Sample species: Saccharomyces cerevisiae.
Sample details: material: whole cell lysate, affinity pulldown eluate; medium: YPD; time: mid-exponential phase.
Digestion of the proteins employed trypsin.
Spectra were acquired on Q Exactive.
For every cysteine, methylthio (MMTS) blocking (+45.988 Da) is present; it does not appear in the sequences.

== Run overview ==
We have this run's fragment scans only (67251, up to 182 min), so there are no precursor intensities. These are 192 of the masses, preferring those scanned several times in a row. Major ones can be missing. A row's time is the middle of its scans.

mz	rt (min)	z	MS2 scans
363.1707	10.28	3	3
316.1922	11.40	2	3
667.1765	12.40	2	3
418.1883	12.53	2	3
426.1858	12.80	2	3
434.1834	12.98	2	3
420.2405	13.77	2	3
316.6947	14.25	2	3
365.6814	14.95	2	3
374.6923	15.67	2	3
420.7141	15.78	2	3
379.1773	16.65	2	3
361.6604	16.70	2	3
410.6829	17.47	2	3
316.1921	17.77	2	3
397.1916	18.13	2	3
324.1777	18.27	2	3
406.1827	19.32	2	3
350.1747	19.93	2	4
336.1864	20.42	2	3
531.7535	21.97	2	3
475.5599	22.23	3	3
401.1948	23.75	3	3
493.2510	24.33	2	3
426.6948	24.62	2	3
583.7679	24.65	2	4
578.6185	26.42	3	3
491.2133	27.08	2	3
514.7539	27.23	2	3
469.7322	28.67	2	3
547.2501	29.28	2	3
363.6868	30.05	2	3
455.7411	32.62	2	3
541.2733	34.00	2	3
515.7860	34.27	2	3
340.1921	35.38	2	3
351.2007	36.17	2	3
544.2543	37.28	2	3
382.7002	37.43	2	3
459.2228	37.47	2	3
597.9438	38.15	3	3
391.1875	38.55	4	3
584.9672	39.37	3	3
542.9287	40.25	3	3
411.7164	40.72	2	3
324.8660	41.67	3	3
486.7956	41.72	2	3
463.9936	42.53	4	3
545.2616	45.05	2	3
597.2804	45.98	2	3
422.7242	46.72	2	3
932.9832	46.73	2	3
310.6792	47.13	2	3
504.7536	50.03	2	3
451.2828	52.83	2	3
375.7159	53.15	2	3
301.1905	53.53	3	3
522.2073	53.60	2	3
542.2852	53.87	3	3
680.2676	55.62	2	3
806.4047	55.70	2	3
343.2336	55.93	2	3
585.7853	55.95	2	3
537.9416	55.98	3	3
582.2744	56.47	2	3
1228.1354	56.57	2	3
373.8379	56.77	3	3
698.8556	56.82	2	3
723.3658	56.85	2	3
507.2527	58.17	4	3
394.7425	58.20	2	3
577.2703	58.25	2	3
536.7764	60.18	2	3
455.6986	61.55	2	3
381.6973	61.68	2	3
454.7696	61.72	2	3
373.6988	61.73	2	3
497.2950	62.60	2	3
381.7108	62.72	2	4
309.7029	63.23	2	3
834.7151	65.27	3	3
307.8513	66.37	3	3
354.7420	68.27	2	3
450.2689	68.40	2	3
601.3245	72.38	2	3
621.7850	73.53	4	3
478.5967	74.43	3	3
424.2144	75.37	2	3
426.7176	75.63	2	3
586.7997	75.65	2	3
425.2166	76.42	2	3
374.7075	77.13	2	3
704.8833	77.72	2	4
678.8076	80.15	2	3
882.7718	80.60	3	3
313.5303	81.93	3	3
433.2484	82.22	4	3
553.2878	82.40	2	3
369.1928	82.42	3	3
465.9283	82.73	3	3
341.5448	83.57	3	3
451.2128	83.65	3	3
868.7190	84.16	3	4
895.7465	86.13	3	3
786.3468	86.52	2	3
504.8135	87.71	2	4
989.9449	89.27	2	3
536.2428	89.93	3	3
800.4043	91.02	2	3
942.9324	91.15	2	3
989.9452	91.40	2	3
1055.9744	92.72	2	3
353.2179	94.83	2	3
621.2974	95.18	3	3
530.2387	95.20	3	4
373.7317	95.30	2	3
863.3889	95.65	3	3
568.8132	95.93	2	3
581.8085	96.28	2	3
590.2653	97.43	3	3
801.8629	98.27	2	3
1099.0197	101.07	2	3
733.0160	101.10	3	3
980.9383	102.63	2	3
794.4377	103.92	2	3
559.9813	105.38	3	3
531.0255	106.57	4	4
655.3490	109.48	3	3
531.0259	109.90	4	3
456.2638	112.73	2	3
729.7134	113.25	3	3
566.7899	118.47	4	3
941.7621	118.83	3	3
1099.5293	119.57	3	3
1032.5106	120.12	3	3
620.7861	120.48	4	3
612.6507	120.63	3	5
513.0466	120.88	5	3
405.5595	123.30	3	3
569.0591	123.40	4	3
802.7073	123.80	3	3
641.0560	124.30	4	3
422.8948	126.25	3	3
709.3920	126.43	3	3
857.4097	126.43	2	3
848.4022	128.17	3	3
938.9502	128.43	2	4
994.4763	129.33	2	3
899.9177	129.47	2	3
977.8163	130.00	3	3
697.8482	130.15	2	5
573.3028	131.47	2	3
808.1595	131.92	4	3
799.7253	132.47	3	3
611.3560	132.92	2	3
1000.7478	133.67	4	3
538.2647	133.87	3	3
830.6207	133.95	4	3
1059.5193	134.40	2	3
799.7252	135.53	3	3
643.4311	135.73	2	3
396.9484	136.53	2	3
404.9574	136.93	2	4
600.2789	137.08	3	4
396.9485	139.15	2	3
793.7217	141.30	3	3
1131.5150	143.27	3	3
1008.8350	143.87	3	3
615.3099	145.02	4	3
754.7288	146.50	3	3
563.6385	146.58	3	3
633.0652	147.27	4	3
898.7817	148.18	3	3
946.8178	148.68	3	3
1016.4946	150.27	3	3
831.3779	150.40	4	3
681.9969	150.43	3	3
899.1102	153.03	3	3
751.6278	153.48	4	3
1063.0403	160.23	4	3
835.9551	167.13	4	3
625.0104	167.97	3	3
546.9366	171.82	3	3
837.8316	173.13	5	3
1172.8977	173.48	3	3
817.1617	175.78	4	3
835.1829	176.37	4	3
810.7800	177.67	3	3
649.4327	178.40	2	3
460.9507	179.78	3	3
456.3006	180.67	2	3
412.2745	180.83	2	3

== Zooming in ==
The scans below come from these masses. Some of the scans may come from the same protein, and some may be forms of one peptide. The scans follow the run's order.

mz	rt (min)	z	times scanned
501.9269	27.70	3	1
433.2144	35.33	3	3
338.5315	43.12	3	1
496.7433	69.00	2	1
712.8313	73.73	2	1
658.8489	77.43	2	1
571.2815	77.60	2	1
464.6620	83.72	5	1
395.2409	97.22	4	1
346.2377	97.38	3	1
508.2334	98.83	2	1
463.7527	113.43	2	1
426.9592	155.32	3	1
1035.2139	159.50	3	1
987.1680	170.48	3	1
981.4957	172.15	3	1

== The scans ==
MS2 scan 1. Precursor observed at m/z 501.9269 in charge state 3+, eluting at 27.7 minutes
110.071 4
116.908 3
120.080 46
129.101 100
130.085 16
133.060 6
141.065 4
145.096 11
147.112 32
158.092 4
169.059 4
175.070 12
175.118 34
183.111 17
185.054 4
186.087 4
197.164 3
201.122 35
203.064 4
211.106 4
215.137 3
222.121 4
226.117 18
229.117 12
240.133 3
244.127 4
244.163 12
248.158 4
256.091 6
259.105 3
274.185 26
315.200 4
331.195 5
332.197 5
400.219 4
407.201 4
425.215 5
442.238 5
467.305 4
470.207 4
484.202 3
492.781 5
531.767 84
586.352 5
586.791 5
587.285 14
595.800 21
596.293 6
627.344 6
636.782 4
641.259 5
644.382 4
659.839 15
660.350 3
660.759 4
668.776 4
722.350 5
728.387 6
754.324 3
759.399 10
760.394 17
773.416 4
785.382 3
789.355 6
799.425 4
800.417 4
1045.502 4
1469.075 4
ID: ANKQPYNREEVR
Estimated probability: 0.90
Protein: Protein PBP4 (PBP4, Q07362)
Fragment annotation:
a2 158.09
b2-NH3 169.06
y1 175.12
b2 186.09
y2 274.19
b4-NH3 425.22
b4 442.24
y8(2+) 531.77
y9-H2O(2+) 586.79
y9-NH3(2+) 587.29
y9(2+) 595.80
y10(2+) 659.84
y6-NH3 785.38
y8-NH3 1045.50

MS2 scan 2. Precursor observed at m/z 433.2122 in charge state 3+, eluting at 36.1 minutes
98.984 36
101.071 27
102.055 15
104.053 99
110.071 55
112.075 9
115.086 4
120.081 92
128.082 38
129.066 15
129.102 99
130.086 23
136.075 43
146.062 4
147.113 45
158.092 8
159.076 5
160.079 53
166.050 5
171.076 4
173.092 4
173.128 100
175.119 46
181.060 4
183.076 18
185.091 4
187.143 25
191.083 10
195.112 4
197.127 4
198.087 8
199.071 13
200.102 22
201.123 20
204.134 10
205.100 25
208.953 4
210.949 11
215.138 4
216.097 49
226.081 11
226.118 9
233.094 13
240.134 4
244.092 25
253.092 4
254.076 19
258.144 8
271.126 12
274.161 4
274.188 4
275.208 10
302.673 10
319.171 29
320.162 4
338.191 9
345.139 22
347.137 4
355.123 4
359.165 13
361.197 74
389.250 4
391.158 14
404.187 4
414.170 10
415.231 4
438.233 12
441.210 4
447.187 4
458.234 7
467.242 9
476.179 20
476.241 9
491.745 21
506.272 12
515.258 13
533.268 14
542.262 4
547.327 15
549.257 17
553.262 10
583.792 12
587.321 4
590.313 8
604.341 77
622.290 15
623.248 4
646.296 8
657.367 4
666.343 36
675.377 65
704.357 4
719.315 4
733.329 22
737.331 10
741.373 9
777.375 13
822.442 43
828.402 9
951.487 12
ID: MTNEFAGGTNKK
Estimated probability: 0.99
Protein: tRNA-dihydrouridine(47) synthase [NAD(P)(+)] (DUS3, Q06053)
Fragment annotation:
immonium E 102.06
immonium M 104.05
immonium F 120.08
y1-H2O 129.10
y1-NH3 130.09
y1 147.11
internal GGT-H2O 198.09
a2 205.10
internal GGT 216.10
b2 233.09
y5(2+) 274.16
y2 275.21
y6(2+) 302.67
y7(2+) 338.19
internal TNE 345.14
b3 347.14
y3 389.25
internal NEF 391.16
y9-H2O(2+) 467.24
b4 476.18
y9(2+) 476.24
y10(2+) 533.27
y5 547.33
y11(2+) 583.79
y6-NH3 587.32
y6 604.34
b5 623.25
y7-H2O 657.37
y7 675.38
y8 822.44
y9 951.49

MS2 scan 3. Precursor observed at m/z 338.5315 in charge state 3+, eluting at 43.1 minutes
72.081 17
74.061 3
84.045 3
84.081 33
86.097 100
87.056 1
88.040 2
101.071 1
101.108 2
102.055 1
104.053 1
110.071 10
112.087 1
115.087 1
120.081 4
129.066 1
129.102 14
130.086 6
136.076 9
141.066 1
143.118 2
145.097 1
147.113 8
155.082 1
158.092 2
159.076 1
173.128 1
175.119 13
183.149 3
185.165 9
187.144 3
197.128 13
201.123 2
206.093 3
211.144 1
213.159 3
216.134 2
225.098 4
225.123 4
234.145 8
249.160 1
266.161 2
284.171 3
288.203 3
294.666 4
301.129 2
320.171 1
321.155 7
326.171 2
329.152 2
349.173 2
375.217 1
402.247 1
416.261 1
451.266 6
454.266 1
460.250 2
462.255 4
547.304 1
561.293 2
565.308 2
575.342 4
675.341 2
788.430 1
ID: KPLDLYHK
Estimated probability: 0.99
Protein: tRNA-dihydrouridine(47) synthase [NAD(P)(+)] (DUS3, Q06053)
Fragment annotation:
y1(2+) 74.06
immonium K-NH3 84.08
immonium L/I 86.10
immonium D 88.04
a1 101.11
immonium H 110.07
y1-H2O 129.10
y1-NH3 130.09
immonium Y 136.08
y1 147.11
internal PL-CO 183.15
internal PL 211.14
y2-H2O 266.16
y2 284.17
internal YH 301.13
internal PLD 326.17
b4 454.27
y5 675.34
y6 788.43

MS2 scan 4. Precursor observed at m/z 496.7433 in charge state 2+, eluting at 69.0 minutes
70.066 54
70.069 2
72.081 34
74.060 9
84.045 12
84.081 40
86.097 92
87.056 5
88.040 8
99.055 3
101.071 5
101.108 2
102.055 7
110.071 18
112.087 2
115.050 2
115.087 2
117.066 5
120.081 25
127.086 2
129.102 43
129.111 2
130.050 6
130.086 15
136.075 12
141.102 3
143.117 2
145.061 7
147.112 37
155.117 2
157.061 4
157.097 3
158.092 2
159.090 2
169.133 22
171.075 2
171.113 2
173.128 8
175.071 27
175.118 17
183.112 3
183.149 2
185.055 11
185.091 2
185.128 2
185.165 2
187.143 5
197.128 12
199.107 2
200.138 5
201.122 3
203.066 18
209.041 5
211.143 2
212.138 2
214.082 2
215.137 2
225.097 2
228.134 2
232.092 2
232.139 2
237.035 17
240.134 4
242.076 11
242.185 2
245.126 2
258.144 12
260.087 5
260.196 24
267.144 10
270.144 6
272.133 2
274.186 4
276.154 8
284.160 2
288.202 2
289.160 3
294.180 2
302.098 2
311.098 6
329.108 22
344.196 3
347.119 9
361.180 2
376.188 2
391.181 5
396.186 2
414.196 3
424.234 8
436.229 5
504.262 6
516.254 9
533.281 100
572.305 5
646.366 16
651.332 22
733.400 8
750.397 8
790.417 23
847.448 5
ID: DSGSLPFNR
Estimated probability: 0.99
Protein: Vacuole morphology and inheritance protein 14 (VAC14, Q06708)
Fragment annotation:
immonium P 70.07
immonium L/I 86.10
immonium N 87.06
a1 88.04
immonium R-NH3 112.09
internal SG-CO 117.07
immonium F 120.08
internal SG 145.06
y1-NH3 158.09
internal SL-CO 173.13
a2 175.07
y1 175.12
internal SL-H2O 183.11
internal LP-CO 183.15
b2-H2O 185.06
internal SL 201.12
b2 203.07
internal LP 211.14
a3 232.09
internal GSL-H2O 240.13
b3-H2O 242.08
internal PF 245.13
internal GSL 258.14
b3 260.09
y4(2+) 267.14
y2-NH3 272.13
y2 289.16
b4-H2O 329.11
b4 347.12
y3 436.23
y4-NH3 516.25
y4 533.28
y5 646.37
y6 733.40
y7 790.42

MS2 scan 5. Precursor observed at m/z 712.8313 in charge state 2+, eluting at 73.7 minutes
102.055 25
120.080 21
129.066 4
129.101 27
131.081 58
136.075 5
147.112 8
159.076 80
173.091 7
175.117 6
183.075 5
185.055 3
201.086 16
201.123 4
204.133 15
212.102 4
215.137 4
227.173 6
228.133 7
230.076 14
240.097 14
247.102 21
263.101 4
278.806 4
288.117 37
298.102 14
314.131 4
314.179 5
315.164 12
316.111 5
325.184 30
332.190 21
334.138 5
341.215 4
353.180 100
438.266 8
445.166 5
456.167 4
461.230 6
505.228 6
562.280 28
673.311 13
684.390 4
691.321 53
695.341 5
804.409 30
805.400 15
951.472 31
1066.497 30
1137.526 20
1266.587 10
ID: SAEADFIETEQGK
Estimated probability: 0.99
Protein: tRNA-dihydrouridine(47) synthase [NAD(P)(+)] (DUS3, Q06053)
Fragment annotation:
immonium E 102.06
immonium F 120.08
y1-H2O 129.10
a2 131.08
y1 147.11
b2 159.08
internal AE-CO 173.09
internal AE-H2O 183.08
internal AE 201.09
y2 204.13
internal DF 263.10
b3 288.12
internal EAD-H2O 298.10
y3-H2O 314.18
y3-NH3 315.16
internal EAD 316.11
y3 332.19
internal ADF 334.14
b5-H2O 456.17
y4 461.23
internal DFIE 505.23
y5 562.28
y6-H2O 673.31
y6 691.32
y7 804.41
y8 951.47
y9 1066.50
y10 1137.53
y11 1266.59

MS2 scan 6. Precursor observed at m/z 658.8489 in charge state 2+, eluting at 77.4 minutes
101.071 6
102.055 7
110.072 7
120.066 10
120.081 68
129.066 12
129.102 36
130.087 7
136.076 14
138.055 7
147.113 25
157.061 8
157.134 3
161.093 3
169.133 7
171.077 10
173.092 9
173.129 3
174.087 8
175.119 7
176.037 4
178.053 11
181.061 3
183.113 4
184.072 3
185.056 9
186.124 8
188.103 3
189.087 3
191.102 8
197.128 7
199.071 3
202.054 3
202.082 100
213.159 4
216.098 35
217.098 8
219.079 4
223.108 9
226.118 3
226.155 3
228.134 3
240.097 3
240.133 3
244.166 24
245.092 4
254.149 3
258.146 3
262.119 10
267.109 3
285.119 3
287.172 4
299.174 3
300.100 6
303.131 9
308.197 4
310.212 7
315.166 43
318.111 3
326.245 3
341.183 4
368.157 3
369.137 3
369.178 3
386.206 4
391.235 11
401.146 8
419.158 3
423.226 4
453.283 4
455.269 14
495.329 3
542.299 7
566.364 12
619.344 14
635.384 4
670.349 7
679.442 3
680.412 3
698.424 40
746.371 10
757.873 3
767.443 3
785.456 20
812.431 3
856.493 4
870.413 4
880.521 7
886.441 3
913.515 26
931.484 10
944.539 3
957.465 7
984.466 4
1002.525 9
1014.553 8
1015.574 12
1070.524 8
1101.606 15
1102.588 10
ID: TNSTGASPPIFPK
Estimated probability: 0.99
Protein: Putative zinc metalloproteinase YIL108W (YIL108W, P40483)
Fragment annotation:
immonium F 120.08
y1-H2O 129.10
y1-NH3 130.09
y1 147.11
a2 188.10
b2-NH3 199.07
b2 216.10
y2-H2O 226.16
y2 244.17
b3-H2O 285.12
b3 303.13
internal PPI 308.20
y3 391.24
internal PPIF 455.27
y11-H2O(2+) 542.30
y6 698.42
y7-H2O 767.44
y7 785.46
y8 856.49
y9 913.52

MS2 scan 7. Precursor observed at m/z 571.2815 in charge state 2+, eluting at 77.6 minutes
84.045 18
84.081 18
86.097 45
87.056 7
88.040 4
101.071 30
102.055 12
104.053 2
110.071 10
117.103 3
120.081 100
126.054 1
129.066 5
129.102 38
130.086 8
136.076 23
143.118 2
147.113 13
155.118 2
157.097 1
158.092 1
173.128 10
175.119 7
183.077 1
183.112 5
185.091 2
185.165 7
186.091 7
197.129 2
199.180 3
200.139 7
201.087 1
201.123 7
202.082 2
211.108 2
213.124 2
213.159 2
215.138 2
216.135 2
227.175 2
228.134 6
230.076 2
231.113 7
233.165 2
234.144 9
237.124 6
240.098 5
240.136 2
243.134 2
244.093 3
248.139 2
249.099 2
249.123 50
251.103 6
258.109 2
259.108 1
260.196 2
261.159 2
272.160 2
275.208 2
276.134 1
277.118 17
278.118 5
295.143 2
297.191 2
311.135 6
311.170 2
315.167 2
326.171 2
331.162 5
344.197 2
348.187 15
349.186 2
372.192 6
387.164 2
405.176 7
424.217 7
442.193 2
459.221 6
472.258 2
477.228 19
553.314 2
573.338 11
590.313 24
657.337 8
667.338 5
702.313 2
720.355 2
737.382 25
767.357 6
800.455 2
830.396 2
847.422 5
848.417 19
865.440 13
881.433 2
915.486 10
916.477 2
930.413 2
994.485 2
ID: FEQFLENSK
Estimated probability: 0.99
Protein: Choline kinase (CKI1, P20485)
Fragment annotation:
immonium E-H2O 84.05
immonium K-NH3 84.08
immonium L/I 86.10
immonium N 87.06
immonium Q 101.07
immonium E 102.06
immonium F 120.08
y1-H2O 129.10
y1-NH3 130.09
y1 147.11
internal NS 202.08
internal LE-CO 215.14
y2-H2O 216.14
internal FL-CO 233.17
y2 234.14
internal EQ-H2O 240.10
internal LE 243.13
internal EN 244.09
internal QF-CO 248.14
a2 249.12
internal EQ 258.11
b2-H2O 259.11
internal FL 261.16
internal QF 276.13
b2 277.12
y3-NH3 331.16
y3 348.19
b3-H2O 387.16
b3 405.18
y7-H2O(2+) 424.22
y4-H2O 459.22
y4 477.23
y5 590.31
y6-NH3 720.36
y6 737.38
y7-H2O 847.42
y7-NH3 848.42
y7 865.44
y8 994.49

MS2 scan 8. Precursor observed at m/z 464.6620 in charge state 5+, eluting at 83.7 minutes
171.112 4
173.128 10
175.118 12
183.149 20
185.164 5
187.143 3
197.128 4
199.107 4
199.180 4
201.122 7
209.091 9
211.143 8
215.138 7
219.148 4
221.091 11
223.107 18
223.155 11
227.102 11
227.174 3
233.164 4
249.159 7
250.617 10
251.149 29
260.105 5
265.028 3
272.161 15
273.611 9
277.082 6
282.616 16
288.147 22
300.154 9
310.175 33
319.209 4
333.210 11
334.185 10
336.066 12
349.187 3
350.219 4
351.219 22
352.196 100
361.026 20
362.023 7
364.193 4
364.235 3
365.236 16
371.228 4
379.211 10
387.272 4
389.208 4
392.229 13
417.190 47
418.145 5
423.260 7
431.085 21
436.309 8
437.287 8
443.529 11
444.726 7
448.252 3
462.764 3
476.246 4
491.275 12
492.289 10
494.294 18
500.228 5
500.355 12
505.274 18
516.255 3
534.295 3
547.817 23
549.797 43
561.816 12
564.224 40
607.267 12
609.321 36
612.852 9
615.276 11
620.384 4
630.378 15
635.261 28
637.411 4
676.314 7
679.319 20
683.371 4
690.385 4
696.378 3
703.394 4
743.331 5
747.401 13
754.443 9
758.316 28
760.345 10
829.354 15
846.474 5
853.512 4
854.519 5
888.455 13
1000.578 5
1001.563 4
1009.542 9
ID: GIAHIKPEYIVPLKQNENQK
Estimated probability: 0.90
Protein: tRNA-dihydrouridine(47) synthase [NAD(P)(+)] (DUS3, Q06053)
Fragment annotation:
b2 171.11
b7-H2O(2+) 350.22
b4 379.21
y3 389.21
y7(2+) 444.73
b5 492.29
b9(2+) 505.27
y9(2+) 549.80
b10(2+) 561.82
y5-NH3 615.28
b6 620.38
y6-NH3 743.33
y6 760.35
b8 846.47
y7 888.46
b9 1009.54

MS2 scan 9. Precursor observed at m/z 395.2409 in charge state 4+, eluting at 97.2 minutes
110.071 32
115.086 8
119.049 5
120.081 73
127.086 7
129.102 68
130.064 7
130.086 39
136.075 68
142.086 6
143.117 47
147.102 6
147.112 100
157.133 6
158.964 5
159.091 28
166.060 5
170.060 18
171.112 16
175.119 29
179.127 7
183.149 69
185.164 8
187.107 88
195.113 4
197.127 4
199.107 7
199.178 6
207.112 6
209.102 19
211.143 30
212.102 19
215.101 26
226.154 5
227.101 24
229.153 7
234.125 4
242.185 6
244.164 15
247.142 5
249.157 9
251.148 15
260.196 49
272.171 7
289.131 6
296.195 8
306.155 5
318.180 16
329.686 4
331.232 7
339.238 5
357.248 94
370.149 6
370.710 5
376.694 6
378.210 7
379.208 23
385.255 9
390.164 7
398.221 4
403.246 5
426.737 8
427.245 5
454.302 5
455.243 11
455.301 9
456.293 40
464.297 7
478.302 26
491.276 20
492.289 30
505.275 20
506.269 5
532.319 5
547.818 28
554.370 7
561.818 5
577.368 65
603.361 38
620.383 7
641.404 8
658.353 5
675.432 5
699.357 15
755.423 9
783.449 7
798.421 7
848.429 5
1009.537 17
Against scan 8, the neutral mass is about 741.34 Da lighter. Shared peaks include that scan's b2, b4, b5, b6, b9, b9(2+) and b10(2+). Moved by the same mass, divided by the ion's charge: that scan's y7 to 147.11 (y1 here), y9(2+) to 179.13 (y3(2+) here).
ID: GIAHIKPEYIVPLK
Estimated probability: 0.99
Protein: tRNA-dihydrouridine(47) synthase [NAD(P)(+)] (DUS3, Q06053)
Fragment annotation:
immonium H 110.07
y1-H2O 129.10
y1-NH3 130.09
immonium Y 136.08
a2 143.12
y1 147.11
b2 171.11
y3(2+) 179.13
y2-H2O 242.19
y2 260.20
y3-H2O 339.24
y3 357.25
b4 379.21
internal PEY 390.16
a5 464.30
b5 492.29
b9(2+) 505.28
b10(2+) 561.82
b6-NH3 603.36
b6 620.38
b9 1009.54

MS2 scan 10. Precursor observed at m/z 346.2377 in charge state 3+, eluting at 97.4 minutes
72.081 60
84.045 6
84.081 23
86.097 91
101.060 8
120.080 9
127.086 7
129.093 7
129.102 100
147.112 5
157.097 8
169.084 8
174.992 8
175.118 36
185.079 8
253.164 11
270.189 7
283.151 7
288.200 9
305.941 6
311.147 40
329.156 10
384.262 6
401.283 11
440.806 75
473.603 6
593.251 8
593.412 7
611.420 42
ID: GVLRPILLR
Estimated probability: 0.99
Protein: Transcriptional regulatory protein UME6 (UME6, P39001)
Fragment annotation:
immonium V 72.08
immonium L/I 86.10
a2 129.10
b2 157.10
y1 175.12
b5-H2O(2+) 253.16
y2-H2O 270.19
y2 288.20
y6(2+) 384.26
y3 401.28
y7(2+) 440.81
y5 611.42

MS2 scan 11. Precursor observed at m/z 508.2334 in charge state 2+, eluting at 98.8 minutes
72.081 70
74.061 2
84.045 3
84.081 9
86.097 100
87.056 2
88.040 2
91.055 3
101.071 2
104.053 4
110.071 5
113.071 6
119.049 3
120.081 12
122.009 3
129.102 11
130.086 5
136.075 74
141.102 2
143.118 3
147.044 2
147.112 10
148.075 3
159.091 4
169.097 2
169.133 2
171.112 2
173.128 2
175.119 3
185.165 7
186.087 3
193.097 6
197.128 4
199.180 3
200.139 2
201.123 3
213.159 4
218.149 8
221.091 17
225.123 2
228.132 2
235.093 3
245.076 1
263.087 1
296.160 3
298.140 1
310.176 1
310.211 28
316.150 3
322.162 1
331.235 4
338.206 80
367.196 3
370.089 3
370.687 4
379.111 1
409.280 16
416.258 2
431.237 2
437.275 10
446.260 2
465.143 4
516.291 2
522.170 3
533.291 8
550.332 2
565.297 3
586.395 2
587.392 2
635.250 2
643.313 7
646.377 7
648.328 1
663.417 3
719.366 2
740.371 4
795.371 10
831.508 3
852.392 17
ID: YGCLSDIAK
Estimated probability: 0.99
Protein: Protein PBP4 (PBP4, Q07362)
Fragment annotation:
immonium K-NH3 84.08
immonium L/I 86.10
immonium D 88.04
y1-H2O 129.10
y1-NH3 130.09
immonium Y 136.08
y1 147.11
a2 193.10
y2-H2O 200.14
y2-NH3 201.12
y2 218.15
b2 221.09
internal CL-CO 235.09
internal CL 263.09
internal LSD-H2O 298.14
internal LSD 316.15
y3 331.24
b3 370.09
y4 446.26
internal CLSD 465.14
y5 533.29
y6 646.38
y7 795.37
y8 852.39

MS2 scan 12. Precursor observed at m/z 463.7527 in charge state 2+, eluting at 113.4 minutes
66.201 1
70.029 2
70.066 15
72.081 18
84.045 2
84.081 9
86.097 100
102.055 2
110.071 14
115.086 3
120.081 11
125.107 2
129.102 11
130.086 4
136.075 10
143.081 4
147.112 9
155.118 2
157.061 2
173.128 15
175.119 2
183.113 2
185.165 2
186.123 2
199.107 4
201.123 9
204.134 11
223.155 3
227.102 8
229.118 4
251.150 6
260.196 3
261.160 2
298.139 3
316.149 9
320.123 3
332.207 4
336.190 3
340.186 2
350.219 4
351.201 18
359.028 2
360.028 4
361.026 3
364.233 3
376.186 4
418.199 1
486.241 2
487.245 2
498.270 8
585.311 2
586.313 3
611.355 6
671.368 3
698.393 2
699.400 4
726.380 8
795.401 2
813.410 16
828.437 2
ID: LSDLFFGK
Estimated probability: 0.99
Protein: tRNA-dihydrouridine(47) synthase [NAD(P)(+)] (DUS3, Q06053)
Fragment annotation:
immonium K-NH3 84.08
immonium L/I 86.10
immonium F 120.08
y1-H2O 129.10
y1-NH3 130.09
y1 147.11
a2 173.13
b2-H2O 183.11
y2-H2O 186.12
b2 201.12
y2 204.13
internal DL 229.12
internal LF 261.16
b3-H2O 298.14
b3 316.15
y3 351.20
internal DLF 376.19
y4 498.27
y5 611.36
y6 726.38
y7-H2O 795.40
y7 813.41

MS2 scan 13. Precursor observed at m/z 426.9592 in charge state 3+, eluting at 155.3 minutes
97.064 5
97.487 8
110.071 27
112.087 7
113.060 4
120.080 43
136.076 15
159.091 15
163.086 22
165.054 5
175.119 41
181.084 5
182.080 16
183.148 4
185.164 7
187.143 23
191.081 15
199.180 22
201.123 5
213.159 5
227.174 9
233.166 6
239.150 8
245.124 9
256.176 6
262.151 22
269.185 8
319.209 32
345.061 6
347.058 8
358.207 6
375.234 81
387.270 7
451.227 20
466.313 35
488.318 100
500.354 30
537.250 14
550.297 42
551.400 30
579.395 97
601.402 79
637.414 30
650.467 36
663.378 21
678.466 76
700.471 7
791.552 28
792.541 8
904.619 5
ID: VRPLLVLLLSR
Estimated probability: 0.99
Protein: Hexaprenyl pyrophosphate synthase, mitochondrial (COQ1, P18900)
Fragment annotation:
immonium R-NH3 112.09
b2-NH3(2+) 120.08
y1 175.12
internal LV-CO 185.16
internal LL-CO 199.18
internal LS 201.12
internal LV 213.16
internal LL 227.17
b2-NH3 239.15
y2-NH3 245.12
b2 256.18
y2 262.15
y3-NH3 358.21
y3 375.23
b7-H2O(2+) 387.27
b4 466.31
y4 488.32
b9-H2O(2+) 500.35
a5 551.40
b5 579.40
y5 601.40
a6 650.47
b6 678.47
y6 700.47
b7 791.55

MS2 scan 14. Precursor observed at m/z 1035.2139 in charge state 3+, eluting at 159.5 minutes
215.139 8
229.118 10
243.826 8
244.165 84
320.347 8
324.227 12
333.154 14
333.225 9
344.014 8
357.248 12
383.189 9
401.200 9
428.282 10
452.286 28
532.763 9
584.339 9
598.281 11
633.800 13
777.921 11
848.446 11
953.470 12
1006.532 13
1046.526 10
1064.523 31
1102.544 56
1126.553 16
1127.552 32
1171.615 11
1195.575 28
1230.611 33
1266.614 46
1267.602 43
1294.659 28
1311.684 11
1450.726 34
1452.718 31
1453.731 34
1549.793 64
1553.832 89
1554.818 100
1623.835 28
ID: KLGADVTYSEMALAVPLIQGTNSEWALPK selected as M+1
Estimated probability: 0.90
Protein: tRNA-dihydrouridine(47) synthase [NAD(P)(+)] (DUS3, Q06053)
Fragment annotation:
y2 244.17
internal PLI 324.23
y3 357.25
y4 428.28
internal PLIQ 452.29
b10(2+) 532.76
b6 584.34
b11(2+) 598.28
b12(2+) 633.80
b8 848.45
b10-H2O 1046.53
b10 1064.52
y10 1102.54
b23-H2O(2+) 1171.62
b11 1195.58
y11 1230.61
b12 1266.61
b14 1450.73
b15 1549.79
y14 1553.83

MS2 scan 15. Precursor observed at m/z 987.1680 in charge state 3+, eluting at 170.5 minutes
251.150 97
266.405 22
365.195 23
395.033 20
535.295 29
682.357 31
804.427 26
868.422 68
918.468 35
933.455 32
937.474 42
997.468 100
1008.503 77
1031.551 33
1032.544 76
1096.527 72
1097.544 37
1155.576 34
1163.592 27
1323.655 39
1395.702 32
ID: LHNPEVVELMSNSIANLVEGEFM(ox)QLK selected as M+2
Estimated probability: 0.85
Protein: Hexaprenyl pyrophosphate synthase, mitochondrial (COQ1, P18900)
Fragment annotation:
b2 251.15
b3 365.20
y4 535.30
y5 682.36
y7-CH4SO 804.43
y7 868.42
b8 918.47
y8 997.47
b9 1031.55
y9 1096.53
y11 1323.66

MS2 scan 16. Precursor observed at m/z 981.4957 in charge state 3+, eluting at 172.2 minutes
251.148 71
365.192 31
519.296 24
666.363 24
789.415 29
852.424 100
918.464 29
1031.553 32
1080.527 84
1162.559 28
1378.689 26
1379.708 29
ID: LHNPEVVELMSNSIANLVEGEFMQLK selected as M+1
Estimated probability: 0.65
Also possible: LHNPEVVELMSN(deam)SIANLVEGEFMQLK (0.25)
Protein: Hexaprenyl pyrophosphate synthase, mitochondrial (COQ1, P18900)
Fragment annotation, assuming the first:
b2 251.15
b3 365.19
y4 519.30
y5 666.36
b7 789.42
y7 852.42
b8 918.46
b9 1031.55
y9 1080.53
y12 1378.69

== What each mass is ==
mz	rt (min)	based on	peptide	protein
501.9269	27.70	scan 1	ANKQPYNREEVR	PBP4
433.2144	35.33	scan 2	MTNEFAGGTNKK	DUS3
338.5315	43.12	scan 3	KPLDLYHK	DUS3
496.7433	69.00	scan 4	DSGSLPFNR	VAC14
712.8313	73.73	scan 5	SAEADFIETEQGK	DUS3
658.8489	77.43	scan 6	TNSTGASPPIFPK	YIL108W
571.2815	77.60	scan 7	FEQFLENSK	CKI1
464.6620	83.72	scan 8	GIAHIKPEYIVPLKQNENQK	DUS3
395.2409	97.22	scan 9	GIAHIKPEYIVPLK	DUS3
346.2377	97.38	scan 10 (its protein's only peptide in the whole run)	GVLRPILLR	UME6 (rests on one peptide)
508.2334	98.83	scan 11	YGCLSDIAK	PBP4
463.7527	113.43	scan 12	LSDLFFGK	DUS3
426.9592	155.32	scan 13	VRPLLVLLLSR	COQ1
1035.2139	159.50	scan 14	KLGADVTYSEMALAVPLIQGTNSEWALPK selected as M+1	DUS3
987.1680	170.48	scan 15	LHNPEVVELMSNSIANLVEGEFM(ox)QLK selected as M+2	COQ1
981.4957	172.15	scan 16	LHNPEVVELMSNSIANLVEGEFMQLK selected as M+1 (uncertain)	COQ1

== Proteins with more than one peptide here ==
- Scans 1 and 11: 2 peptides of Protein PBP4 (PBP4, Q07362). These scans cover residues 108-119 and 172-180 of its 185 residues.
- Scans 2, 3, 5, 8, 9, 12 and 14: 7 peptides of tRNA-dihydrouridine(47) synthase [NAD(P)(+)] (DUS3, Q06053). These scans cover residues 28-47, 60-71, 287-294, 314-342, 483-495 and 640-647 of its 668 residues.
- Scans 13, 15 and 16: 2 peptides of Hexaprenyl pyrophosphate synthase, mitochondrial (COQ1, P18900). These scans cover residues 86-96 and 235-260 of its 473 residues.